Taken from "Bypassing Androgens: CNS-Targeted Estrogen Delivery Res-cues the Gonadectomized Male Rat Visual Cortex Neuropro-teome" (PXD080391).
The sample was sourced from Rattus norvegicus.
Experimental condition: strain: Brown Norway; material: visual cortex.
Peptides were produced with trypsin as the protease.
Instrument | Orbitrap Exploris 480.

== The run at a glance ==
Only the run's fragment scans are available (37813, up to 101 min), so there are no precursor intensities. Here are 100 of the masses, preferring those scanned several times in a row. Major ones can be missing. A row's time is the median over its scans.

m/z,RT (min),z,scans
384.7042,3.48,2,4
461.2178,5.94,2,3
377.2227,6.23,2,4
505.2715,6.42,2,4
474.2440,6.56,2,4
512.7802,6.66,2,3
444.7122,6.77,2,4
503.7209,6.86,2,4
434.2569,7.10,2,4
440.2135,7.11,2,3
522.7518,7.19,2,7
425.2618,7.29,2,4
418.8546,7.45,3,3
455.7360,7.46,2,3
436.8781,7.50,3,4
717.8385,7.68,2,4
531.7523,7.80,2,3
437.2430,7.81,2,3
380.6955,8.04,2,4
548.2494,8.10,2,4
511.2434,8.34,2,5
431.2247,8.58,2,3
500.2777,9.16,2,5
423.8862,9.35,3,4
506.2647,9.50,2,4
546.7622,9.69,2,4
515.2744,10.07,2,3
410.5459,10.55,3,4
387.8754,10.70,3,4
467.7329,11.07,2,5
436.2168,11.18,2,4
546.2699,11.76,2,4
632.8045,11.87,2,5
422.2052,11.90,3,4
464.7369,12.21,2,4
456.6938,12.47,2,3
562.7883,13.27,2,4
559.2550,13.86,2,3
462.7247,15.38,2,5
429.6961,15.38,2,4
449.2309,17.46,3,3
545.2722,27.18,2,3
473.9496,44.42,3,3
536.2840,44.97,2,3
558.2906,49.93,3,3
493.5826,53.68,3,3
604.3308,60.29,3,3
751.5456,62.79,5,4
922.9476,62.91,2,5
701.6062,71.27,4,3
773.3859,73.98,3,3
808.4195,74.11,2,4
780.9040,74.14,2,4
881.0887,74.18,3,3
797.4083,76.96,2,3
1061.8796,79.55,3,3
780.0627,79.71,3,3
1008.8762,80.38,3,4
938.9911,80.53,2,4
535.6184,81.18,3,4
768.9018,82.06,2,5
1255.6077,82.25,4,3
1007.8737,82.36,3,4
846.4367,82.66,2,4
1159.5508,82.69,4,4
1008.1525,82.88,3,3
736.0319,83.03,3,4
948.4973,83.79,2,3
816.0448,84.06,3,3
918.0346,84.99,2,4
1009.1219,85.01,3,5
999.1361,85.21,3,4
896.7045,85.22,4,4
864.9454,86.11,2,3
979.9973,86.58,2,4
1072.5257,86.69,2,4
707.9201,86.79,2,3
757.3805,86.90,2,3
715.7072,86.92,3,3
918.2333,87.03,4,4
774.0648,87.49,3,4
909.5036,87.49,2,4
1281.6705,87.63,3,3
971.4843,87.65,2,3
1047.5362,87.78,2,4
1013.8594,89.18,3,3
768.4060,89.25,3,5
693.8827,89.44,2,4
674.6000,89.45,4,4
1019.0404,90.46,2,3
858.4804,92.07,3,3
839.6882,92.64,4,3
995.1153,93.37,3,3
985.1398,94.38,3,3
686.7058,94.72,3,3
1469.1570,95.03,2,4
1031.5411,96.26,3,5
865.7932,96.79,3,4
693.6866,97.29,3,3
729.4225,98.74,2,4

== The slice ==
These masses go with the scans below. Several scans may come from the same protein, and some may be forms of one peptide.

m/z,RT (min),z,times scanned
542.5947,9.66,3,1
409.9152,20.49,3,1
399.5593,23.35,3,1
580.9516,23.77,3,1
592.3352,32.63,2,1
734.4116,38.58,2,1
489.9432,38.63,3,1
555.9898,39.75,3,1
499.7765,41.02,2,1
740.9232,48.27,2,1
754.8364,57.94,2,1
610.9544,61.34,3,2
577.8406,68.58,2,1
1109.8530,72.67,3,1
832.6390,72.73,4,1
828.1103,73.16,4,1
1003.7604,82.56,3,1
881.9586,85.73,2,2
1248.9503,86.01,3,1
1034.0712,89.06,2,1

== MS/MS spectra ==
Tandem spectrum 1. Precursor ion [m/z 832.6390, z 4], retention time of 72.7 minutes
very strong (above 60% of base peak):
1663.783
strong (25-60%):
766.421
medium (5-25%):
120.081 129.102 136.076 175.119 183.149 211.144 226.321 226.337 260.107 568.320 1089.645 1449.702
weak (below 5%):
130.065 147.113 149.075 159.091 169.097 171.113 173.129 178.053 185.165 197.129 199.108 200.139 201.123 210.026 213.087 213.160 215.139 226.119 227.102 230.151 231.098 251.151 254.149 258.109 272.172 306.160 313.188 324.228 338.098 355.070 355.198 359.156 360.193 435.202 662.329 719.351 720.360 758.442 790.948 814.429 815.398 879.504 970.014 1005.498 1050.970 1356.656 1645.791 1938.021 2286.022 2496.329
Fragment matches: y1 +R 175.119, y2 +P 272.172, y6 568.320, y8 +PT 766.421, y9 +L 879.504, y11 +PL 1089.645, b2 +MQ 260.107, b6 719.351, PGA internal 226.119, PSK internal 313.188, PLL internal 324.228, TEQ internal 359.156, imm F 120.081
Ranked matches:
1. MQPSKFPEEGGFGDEDETEQPLLPTPGAAPR (90%)
From: SH3 and multiple ankyrin repeat domains protein 2 (Shank2, Q9QX74)

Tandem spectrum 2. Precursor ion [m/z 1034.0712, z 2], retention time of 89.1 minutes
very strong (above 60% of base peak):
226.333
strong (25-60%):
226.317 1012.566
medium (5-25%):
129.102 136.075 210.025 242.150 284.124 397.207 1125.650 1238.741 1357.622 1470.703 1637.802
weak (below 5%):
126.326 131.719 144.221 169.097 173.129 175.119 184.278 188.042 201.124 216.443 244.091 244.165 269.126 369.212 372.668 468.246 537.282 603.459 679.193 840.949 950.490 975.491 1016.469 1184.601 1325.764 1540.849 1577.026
Fragment matches: y2 +PK 244.165, y9 1012.566, y10 +L 1125.650, y11 +L 1238.741, y12 +S 1325.764, y15 +GSA 1540.849, y1-H2O 129.102
Ranked matches:
1. LGLQDGSASLLPEQLLSTPK (90%)
From: RAB6-interacting golgin (Gorab, B1H222)

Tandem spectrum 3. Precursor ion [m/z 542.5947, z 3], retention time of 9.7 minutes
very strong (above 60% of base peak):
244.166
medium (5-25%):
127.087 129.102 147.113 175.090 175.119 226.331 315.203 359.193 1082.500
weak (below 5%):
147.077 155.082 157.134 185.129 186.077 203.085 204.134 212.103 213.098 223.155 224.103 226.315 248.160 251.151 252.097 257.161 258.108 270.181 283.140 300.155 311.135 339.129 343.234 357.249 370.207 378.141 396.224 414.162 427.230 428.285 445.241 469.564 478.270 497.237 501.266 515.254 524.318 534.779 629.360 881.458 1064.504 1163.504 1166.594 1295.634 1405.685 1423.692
Fragment matches: y1 +K 147.113, y2 +P 244.166, y3 +A 315.203, y5 +GE 501.266, y6 +K 629.360, y11 1166.594, y12 +E 1295.634, y13 +Q 1423.692, b2 +AM 203.085, y1-H2O 129.102, y13-H2O 1405.685, a2 175.090, QE internal 258.108
Ranked matches:
1. AMQESQQGHKGEAPK (99%)
From: SH3 and multiple ankyrin repeat domains protein 2 (Shank2, Q9QX74)

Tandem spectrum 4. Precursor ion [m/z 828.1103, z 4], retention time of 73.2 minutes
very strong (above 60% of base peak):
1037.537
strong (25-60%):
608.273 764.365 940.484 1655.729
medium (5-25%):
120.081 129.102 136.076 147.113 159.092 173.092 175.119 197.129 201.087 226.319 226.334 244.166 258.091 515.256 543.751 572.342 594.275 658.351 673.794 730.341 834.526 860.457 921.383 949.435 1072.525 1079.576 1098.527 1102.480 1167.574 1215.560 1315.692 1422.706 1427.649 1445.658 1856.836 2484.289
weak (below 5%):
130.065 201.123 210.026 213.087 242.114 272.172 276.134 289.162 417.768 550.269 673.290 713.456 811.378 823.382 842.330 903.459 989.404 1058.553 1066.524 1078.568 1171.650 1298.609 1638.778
Fragment matches: y1 +K 147.113, y5 572.342, y8 +AEM 903.459, y9 +Y 1066.524, y10 +T 1167.574, y16 1856.836, b8 921.383, y1-H2O 129.102, imm F 120.081, imm Y 136.076, imm W 159.092
Ranked matches:
1. GSRDFGWDPC[Carbamidomethyl]FQPDGYEQTYAEMPKAEK (90%)
From: Inosine triphosphate pyrophosphatase (Itpa, D3ZW55)

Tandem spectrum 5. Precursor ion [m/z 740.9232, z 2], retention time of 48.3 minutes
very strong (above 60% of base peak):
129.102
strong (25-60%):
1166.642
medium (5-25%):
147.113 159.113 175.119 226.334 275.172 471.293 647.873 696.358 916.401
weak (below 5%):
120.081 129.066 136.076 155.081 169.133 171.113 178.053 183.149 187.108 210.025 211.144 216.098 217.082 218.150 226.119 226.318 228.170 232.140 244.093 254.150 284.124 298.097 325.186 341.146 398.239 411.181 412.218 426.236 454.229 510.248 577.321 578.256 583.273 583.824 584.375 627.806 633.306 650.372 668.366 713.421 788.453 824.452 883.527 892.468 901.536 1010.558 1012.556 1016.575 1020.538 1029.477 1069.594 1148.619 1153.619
Fragment matches: y1 +K 147.113, y2 +A 218.150, y3 +G 275.172, y5 +PV 471.293, y6 +L 584.375, y7 +E 713.421, y9 +GL 883.527, y11 +GE 1069.594, y12 +P 1166.642, y12++ 583.824, y13++ +K 647.873, b2 +SV 187.108, b10 1010.558, y1-H2O 129.102, a2 159.113, GEG internal 244.093, PVG internal 254.150, PGE internal 284.124, PVGA internal 325.186, PGEG internal 341.146, KPGE internal 412.218, PGEGL internal 454.229, PGEGLE internal 583.273
Ranked matches:
1. SVKPGEGLELPVGAK (99%)
From: SH3 and multiple ankyrin repeat domains protein 2 (Shank2, Q9QX74)

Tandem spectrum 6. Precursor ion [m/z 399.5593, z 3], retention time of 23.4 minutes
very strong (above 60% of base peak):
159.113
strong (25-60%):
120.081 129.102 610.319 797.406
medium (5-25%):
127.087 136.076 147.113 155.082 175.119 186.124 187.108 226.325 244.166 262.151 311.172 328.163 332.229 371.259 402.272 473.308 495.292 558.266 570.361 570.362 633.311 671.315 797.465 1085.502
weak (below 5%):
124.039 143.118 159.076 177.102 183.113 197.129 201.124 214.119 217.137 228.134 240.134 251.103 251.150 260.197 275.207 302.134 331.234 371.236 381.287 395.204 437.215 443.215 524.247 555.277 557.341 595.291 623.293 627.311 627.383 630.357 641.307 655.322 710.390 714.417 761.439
Fragment matches: y1 +K 147.113, y2 +L 260.197, y3 +A 331.234, y4 +A 402.272, y5 +A 473.308, y6 +P 570.361, y7 +G 627.383, y8 +S 714.417, b7 627.311, y1-H2O 129.102, b2-NH3 183.113, b3-NH3 240.134, b3-H2O++ 120.081
Ranked matches:
1. AKGPESGPAAALK (90%)
From: SH3 and multiple ankyrin repeat domains protein 2 (Shank2, Q9QX74)

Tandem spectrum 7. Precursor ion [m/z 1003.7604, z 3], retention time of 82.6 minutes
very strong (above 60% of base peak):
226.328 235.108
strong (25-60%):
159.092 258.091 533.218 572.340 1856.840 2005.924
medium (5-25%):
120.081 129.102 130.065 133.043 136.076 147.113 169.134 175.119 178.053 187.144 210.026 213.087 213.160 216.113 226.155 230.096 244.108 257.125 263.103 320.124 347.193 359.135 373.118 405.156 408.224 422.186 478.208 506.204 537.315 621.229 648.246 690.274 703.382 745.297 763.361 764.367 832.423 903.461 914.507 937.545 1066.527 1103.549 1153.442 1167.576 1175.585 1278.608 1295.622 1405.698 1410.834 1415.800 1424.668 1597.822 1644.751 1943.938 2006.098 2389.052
Against scan 4, this peptide measures about 300.15 Da lighter. The peaks in common include that scan's y1, y5, y8, y9, y10 and y16. Shifted by that mass: that scan's b8 to 621.229 (b5 here).
Fragment matches: y1 +K 147.113, y3 +AE 347.193, y5 +PK 572.340, y6 +M 703.382, y7 +E 832.423, y8 +A 903.461, y9 +Y 1066.527, y10 +T 1167.576, y11 +Q 1295.622, y12 +E 1424.668, y14 +GY 1644.751, y16 +PD 1856.840, y20 2389.052, b2 +DF 263.103, b3 +G 320.124, b4 +W 506.204, b5 +D 621.229, b9 1153.442, y1-H2O 129.102, y11-NH3 1278.608, a2 235.108, a4 478.208, DP internal 213.087, GW-CO internal 216.113, PK internal 226.155, PC[Carbamidomethyl]-CO internal 230.096, GW internal 244.108, PC[Carbamidomethyl] internal 258.091, GWD internal 359.135, DPC[Carbamidomethyl] internal 373.118, PC[Carbamidomethyl]FQ internal 533.218, PDGYEQ internal 690.274, PC[Carbamidomethyl]FQPD internal 745.297, imm F 120.081, imm C(cam) 133.043, imm Y 136.076, imm W 159.092
Ranked matches:
1. DFGWDPC[Carbamidomethyl]FQPDGYEQTYAEMPKAEK (99%)
From: Inosine triphosphate pyrophosphatase (Itpa, D3ZW55)

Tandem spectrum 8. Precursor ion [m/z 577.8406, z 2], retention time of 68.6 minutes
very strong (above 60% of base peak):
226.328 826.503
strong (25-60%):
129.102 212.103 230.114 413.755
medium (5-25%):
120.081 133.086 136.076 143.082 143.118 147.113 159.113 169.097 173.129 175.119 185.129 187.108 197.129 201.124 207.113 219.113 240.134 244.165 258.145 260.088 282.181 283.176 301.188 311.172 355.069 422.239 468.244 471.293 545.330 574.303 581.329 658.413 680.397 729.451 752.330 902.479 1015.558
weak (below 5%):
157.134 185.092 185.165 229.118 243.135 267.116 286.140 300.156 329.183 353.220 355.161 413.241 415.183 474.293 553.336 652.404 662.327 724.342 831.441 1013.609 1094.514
Fragment matches: y1 +K 147.113, y4 +DLV 474.293, y5 +A 545.330, y6 +L 658.413, y7 +A 729.451, y8 +P 826.503, y8++ 413.755, b2 +AA 143.082, b3 +S 230.114, b4 +V 329.183, y1-H2O 129.102, b3-H2O 212.103, b4-H2O 311.172, a4 301.188, ASV-H2O internal 240.134, ASV internal 258.145, PAL internal 282.181, LAD internal 300.156, PALA internal 353.220, LADL internal 413.241, PALAD internal 468.244, PALADL internal 581.329
Ranked matches:
1. AASVPALADLVK (99%)
From: SH3 and multiple ankyrin repeat domains protein 2 (Shank2, Q9QX74)

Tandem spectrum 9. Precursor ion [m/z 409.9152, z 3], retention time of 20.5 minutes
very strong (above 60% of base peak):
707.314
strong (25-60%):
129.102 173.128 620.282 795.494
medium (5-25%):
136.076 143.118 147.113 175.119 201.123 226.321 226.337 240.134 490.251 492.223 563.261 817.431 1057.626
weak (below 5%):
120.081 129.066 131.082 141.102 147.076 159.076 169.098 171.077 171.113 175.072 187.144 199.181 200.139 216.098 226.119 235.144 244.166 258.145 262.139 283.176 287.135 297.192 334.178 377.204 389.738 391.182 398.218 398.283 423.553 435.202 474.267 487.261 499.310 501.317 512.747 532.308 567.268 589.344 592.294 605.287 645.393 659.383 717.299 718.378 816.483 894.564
Fragment matches: y1 +R 175.119, y4 +PAR 499.310, y7 +PAK 795.494, y8 +V 894.564, y9 +Y 1057.626, b2 +AV 171.113, b3 +Y 334.178, y7-NH3++ 389.738, a2 143.118, PAK internal 297.192, imm Y 136.076
Ranked matches:
1. AVYVPAKPARR (95%)
From: SH3 and multiple ankyrin repeat domains protein 2 (Shank2, Q9QX74)
Likely interfering peptide: ISGAGMER (2+), giving b2 201.123, b3 258.145, y3 435.202, y4 492.223, y5 563.261, y6 620.282, y7 707.314

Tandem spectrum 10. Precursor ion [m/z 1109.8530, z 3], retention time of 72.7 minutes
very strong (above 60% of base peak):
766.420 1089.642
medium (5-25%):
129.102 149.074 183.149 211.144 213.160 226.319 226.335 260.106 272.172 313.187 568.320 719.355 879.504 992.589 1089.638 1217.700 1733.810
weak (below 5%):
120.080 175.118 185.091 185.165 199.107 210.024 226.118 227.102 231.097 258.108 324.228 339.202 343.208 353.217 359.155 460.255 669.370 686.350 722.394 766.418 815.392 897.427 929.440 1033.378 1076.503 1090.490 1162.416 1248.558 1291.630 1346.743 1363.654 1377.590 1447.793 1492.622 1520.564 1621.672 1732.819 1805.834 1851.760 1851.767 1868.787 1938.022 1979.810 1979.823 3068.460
The same neutral mass as scan 1, in a different charge state and at about the same time. Shared peaks include scan 1's b2, b6, y1, y2, y6, y8, y9 and y11.
Fragment matches: y1 +R 175.118, y2 +P 272.172, y3 +A 343.208, y6 +PGA 568.320, y7 +T 669.370, y8 +P 766.420, y9 +L 879.504, y10 +L 992.589, y11 +P 1089.642, y12 +Q 1217.700, y13 +E 1346.743, y14 +T 1447.793, y29 3068.460, b2 +MQ 260.106, b6 719.355, PL-CO internal 183.149, PS internal 185.091, PT internal 199.107, PL internal 211.144, QP internal 226.118, PE internal 227.102, ET internal 231.097, EQ internal 258.108, PSK internal 313.187, PLL internal 324.228, QPL internal 339.202, TEQ internal 359.155, PSKF internal 460.255, PSKFPE internal 686.350, imm F 120.080
Ranked matches:
1. MQPSKFPEEGGFGDEDETEQPLLPTPGAAPR (90%)
From: SH3 and multiple ankyrin repeat domains protein 2 (Shank2, Q9QX74)

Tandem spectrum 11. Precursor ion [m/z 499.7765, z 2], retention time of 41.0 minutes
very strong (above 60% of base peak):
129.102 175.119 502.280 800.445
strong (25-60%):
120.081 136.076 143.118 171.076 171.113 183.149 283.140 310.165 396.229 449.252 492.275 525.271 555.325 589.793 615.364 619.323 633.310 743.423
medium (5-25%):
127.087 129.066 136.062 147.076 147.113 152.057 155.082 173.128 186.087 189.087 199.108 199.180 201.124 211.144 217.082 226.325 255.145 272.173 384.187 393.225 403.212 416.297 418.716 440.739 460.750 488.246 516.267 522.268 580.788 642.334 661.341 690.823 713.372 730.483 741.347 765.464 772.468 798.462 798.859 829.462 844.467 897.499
Fragment matches: y1 +R 175.119, y2 +P 272.173, y3 +M 403.212, y4 +V 502.280, y5 +I 615.364, y6 +Q 743.423, y7 +G 800.445, y8 +P 897.499, y8++ 449.252, b2 +TP 199.108, b4 +GQ 384.187, y2-NH3 255.145, y8-NH3++ 440.739, a2 171.113, PGQ internal 283.140
Ranked matches:
1. TPGQIVMPR (99%)
From: Inosine triphosphate pyrophosphatase (Itpa, D3ZW55)

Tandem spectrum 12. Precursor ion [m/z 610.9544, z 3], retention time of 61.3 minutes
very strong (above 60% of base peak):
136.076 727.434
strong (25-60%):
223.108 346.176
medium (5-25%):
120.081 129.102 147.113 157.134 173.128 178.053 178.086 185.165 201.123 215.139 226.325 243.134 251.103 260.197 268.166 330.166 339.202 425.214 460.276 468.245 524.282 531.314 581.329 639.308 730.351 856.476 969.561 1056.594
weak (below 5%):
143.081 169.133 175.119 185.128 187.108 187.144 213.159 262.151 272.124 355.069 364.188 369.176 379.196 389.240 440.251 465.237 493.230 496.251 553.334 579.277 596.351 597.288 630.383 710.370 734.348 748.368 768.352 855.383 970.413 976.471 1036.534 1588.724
Fragment matches: y1 +R 175.119, y2 +S 262.151, y3 +Y 425.214, y4 +V 524.282, y5 +D 639.308, y6 +E 768.352, y7 +S 855.383, y8 +D 970.413, y13 1588.724, b2 +EL 243.134, b6 748.368, b8 +LD 976.471, b4-H2O 496.251, b6-H2O 730.351, a2 215.139, a3 330.166, imm F 120.081, imm Y 136.076
Ranked matches:
1. ELDRFSLDSEDVYSR (99%)
From: SH3 and multiple ankyrin repeat domains protein 2 (Shank2, Q9QX74)
Likely interfering peptide: YSLEPVAAELK (2+), giving y1 147.113, b2 251.103, y2 260.197, b3 364.188, y3 389.240, y4 460.276, b4 493.230, y5 531.314, y6 630.383, y7 727.434, y8 856.476, y9 969.561, y10 1056.594

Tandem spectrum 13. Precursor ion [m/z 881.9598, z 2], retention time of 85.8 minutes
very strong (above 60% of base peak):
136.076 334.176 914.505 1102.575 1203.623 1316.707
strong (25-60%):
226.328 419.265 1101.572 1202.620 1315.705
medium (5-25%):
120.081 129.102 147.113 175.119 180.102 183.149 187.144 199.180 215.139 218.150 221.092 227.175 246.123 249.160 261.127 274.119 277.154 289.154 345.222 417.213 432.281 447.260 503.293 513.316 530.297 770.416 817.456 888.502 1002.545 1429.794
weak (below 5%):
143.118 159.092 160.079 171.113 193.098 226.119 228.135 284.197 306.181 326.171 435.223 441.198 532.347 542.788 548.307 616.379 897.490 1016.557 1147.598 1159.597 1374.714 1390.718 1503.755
Fragment matches: y1 +K 147.113, y2 +A 218.150, y4 +TL 432.281, y8 888.502, y9 +Q 1016.557, y10 +M 1147.598, y12 +DK 1390.718, b2 +SW 274.119, y1-H2O 129.102, a2 246.123, imm W 159.092
Ranked matches:
1. SWVDKMQEDLVTLAK (90%)
From: Voltage-dependent calcium channel subunit alpha-2/delta-1 (Cacna2d1, P54290)

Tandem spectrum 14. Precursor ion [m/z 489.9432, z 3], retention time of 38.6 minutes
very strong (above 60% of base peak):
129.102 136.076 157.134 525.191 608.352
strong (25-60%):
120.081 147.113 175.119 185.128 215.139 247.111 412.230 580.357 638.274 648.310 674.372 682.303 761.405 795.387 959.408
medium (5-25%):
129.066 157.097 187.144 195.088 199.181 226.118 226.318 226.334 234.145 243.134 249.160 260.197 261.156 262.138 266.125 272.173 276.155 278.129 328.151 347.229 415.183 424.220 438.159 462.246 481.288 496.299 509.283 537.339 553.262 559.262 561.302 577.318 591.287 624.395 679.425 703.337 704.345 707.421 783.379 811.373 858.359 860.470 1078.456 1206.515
Fragment matches: y1 +K 147.113, y2 +S 234.145, y3 +L 347.229, y5 +TE 577.318, y6 +P 674.372, y7 +S 761.405, y8 +V 860.470, b4 412.230, b5 +P 509.283, b6 +V 608.352, b7 +V 707.421, b11++ 561.302, y1-H2O 129.102, a5 481.288, a6 580.357, a7 679.425, PTE internal 328.151, SPTE internal 415.183
Ranked matches:
1. RAPSPVVSPTELSK (99%)
From: SH3 and multiple ankyrin repeat domains protein 2 (Shank2, Q9QX74)

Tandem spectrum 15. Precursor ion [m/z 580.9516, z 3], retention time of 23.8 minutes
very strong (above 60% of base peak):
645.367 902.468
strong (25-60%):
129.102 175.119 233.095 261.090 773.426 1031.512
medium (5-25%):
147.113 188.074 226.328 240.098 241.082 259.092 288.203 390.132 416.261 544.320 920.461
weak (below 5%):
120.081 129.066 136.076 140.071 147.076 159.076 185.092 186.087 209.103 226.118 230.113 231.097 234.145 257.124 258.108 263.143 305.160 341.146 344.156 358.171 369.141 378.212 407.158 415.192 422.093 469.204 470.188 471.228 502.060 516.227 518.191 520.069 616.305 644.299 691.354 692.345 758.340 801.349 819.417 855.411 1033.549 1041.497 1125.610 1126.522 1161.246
Fragment matches: nothing assigned
Ranked matches: no confident match

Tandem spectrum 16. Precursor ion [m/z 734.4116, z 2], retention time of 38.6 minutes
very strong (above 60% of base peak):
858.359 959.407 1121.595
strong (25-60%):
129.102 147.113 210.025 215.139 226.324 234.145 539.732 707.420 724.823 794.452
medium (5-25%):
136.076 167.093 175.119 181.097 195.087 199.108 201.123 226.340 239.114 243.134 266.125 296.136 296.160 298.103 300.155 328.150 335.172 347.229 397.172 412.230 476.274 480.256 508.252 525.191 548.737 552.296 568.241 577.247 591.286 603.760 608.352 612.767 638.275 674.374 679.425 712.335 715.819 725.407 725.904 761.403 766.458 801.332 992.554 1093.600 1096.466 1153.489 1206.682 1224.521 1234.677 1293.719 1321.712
Same neutral mass as scan 14, at another charge and at about the same time. The peaks in common include scan 14's b4, b6, b7, y1, y2, y3, y6 and y7.
Fragment matches: y1 +K 147.113, y2 +S 234.145, y3 +L 347.229, y4 +E 476.274, y6 +PT 674.374, y7 +S 761.403, b4 412.230, b6 +PV 608.352, b7 +V 707.420, b8 +S 794.452, b10 +PT 992.554, b11 +E 1121.595, b12 +L 1234.677, b13 +S 1321.712, y1-H2O 129.102, b11-H2O++ 552.296, a7 679.425, a8 766.458, a11 1093.600, a12 1206.682, a13 1293.719, parent-H2O++ 725.407, parent-NH3++ 725.904, PTE internal 328.150
Ranked matches:
1. RAPSPVVSPTELSK (99%)
From: SH3 and multiple ankyrin repeat domains protein 2 (Shank2, Q9QX74)

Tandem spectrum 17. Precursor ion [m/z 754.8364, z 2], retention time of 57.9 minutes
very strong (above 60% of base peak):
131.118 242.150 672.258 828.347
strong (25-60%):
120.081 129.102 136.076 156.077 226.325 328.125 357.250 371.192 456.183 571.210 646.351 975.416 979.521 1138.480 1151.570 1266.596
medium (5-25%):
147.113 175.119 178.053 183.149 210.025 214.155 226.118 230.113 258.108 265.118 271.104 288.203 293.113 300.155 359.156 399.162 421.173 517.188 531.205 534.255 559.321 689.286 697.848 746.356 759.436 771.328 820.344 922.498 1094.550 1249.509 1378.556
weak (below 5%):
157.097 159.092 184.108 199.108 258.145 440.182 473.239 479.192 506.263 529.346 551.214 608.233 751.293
Fragment matches: y1 +H 156.077, y2 +D 271.104, y3 +G 328.125, y4 +A 399.162, y5 +G 456.183, y6 +D 571.210, y7 +T 672.258, y8 +V 771.328, y9 +G 828.347, y10 +F 975.416, y11 +Y 1138.480, b2 +LQ 242.150, b3 +E 371.192, b4 +Y 534.255, y12-H2O 1249.509, y13-NH3 1378.556, y13-H2O++ 689.286, a2 214.155, a4 506.263, GV-CO internal 129.102, GV internal 157.097, QE-CO internal 230.113, QE internal 258.108, GVT internal 258.145, EY-CO internal 265.118, EY internal 293.113, QEY internal 421.173, EYF internal 440.182, imm F 120.081, imm Y 136.076
Ranked matches:
1. LQEYFGVTDGAGDH (99%)
From: Inosine triphosphate pyrophosphatase (Itpa, D3ZW55)

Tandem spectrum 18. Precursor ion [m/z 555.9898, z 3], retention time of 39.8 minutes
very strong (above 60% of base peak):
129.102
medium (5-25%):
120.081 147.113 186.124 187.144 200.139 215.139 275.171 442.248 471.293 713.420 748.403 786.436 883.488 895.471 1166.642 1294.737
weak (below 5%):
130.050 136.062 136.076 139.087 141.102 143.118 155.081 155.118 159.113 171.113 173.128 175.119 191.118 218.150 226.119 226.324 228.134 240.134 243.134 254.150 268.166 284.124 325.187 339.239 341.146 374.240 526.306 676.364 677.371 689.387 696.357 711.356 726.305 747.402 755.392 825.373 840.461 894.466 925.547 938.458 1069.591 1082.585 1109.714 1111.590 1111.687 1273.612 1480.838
Compared with scan 5, this peptide measures about 185.12 Da heavier. Shared peaks include scan 5's y1, y2, y3, y5, y7, y11 and y12.
Fragment matches: y1 +K 147.113, y2 +A 218.150, y3 +G 275.171, y4 +V 374.240, y5 +P 471.293, y7 +EL 713.420, y11 1069.591, y12 +P 1166.642, y13 +K 1294.737, y15 +SV 1480.838, b2 +GK 186.124, b9 840.461, b11 +LE 1082.585, y1-H2O 129.102, y2-H2O 200.139, VGA internal 228.134, PVG internal 254.150, PGE internal 284.124, PVGA internal 325.187, PGEG internal 341.146
Ranked matches:
1. GKSVKPGEGLELPVGAK (99%)
From: SH3 and multiple ankyrin repeat domains protein 2 (Shank2, Q9QX74)

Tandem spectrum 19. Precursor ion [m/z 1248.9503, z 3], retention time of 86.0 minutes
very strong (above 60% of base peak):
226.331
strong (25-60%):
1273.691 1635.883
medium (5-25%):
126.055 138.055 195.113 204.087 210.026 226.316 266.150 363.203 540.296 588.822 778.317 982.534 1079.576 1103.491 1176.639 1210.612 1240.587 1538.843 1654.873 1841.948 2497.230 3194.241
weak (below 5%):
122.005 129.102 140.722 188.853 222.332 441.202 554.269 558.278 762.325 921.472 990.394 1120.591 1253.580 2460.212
Fragment matches: y11 982.534, y12 +P 1079.576, y12++ 540.296, y13 +P 1176.639, y13++ 588.822, y14 +P 1273.691, y17 +PPA 1538.843, y18 +P 1635.883, y1-H2O 129.102, PPA internal 266.150, PPPA internal 363.203
Ranked matches:
1. SNALYQDTLPEEDTDGFVIPPPAPPPPPGSAQAGVAK isolated at M+1 (40%)
2. SN[Deamidated]ALYQDTLPEEDTDGFVIPPPAPPPPPGSAQAGVAK (15%)
3. none of these (45%)
From: SH3 and multiple ankyrin repeat domains protein 2 (Shank2, Q9QX74), if the peptide is right

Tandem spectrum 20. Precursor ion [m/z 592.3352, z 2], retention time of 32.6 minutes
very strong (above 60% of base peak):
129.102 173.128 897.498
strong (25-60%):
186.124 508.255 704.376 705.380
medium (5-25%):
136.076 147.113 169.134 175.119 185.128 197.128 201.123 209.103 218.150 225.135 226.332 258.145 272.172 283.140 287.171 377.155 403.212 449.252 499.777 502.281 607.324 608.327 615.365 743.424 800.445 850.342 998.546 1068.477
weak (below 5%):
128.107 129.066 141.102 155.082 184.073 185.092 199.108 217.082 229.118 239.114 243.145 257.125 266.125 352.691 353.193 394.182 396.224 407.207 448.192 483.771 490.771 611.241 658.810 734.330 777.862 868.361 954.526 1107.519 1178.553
Against scan 11, the neutral mass is about 185.12 Da heavier. Recurring here: scan 11's y2, y3, y4, y5, y6, y7, y8 and y8++.
Fragment matches: y1 +R 175.119, y2 +P 272.172, y3 +M 403.212, y4 +V 502.281, y5 +I 615.365, y6 +Q 743.424, y7 +G 800.445, y8 +P 897.498, y8++ 449.252, y9 +T 998.546, y9++ 499.777, b2 +GK 186.124, b3 +T 287.171, y9-H2O++ 490.771, PGQ internal 283.140, PGQI internal 396.224
Ranked matches:
1. GKTPGQIVMPR (99%)
From: Inosine triphosphate pyrophosphatase (Itpa, D3ZW55)
Likely interfering peptide: TVQQHAGETDPVTTMR (3+), giving b2 201.123, y3 407.207, y4 508.255, y5 607.324, y6 704.376

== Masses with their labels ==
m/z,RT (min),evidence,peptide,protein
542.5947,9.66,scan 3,AMQESQQGHKGEAPK,Shank2
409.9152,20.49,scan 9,AVYVPAKPARR,Shank2
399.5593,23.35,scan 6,AKGPESGPAAALK,Shank2
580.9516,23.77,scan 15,not assigned,-
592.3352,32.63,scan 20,GKTPGQIVMPR,Itpa
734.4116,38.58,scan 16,RAPSPVVSPTELSK,Shank2
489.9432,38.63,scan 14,RAPSPVVSPTELSK,Shank2
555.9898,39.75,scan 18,GKSVKPGEGLELPVGAK,Shank2
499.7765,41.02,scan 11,TPGQIVMPR,Itpa
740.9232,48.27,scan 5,SVKPGEGLELPVGAK,Shank2
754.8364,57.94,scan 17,LQEYFGVTDGAGDH,Itpa
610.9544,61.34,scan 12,ELDRFSLDSEDVYSR,Shank2
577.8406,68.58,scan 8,AASVPALADLVK,Shank2
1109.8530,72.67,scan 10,MQPSKFPEEGGFGDEDETEQPLLPTPGAAPR,Shank2
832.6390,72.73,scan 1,MQPSKFPEEGGFGDEDETEQPLLPTPGAAPR,Shank2
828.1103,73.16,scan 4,GSRDFGWDPC[Carbamidomethyl]FQPDGYEQTYAEMPKAEK,Itpa
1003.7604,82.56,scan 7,DFGWDPC[Carbamidomethyl]FQPDGYEQTYAEMPKAEK,Itpa
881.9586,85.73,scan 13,SWVDKMQEDLVTLAK,Cacna2d1
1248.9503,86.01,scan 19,SNALYQDTLPEEDTDGFVIPPPAPPPPPGSAQAGVAK isolated at M+1 (only a guess),"Shank2, if the peptide is right"
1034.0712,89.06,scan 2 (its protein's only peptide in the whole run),LGLQDGSASLLPEQLLSTPK,Gorab (rests on one peptide)

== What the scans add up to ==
- Scans 1, 3, 5, 6, 8, 9, 10, 12, 14, 16 and 18: 9 peptides of SH3 and multiple ankyrin repeat domains protein 2 (Shank2, Q9QX74). These scans cover residues 581-595, 625-635, 746-776, 804-816, 851-865, 1053-1064, 1262-1278 and 1331-1344 of its 1474 residues. Scan 19 may belong here too.
- Scans 4, 7, 11, 17 and 20: 5 peptides of Inosine triphosphate pyrophosphatase (Itpa, D3ZW55). These scans cover residues 134-172 and 185-198 of its 198 residues.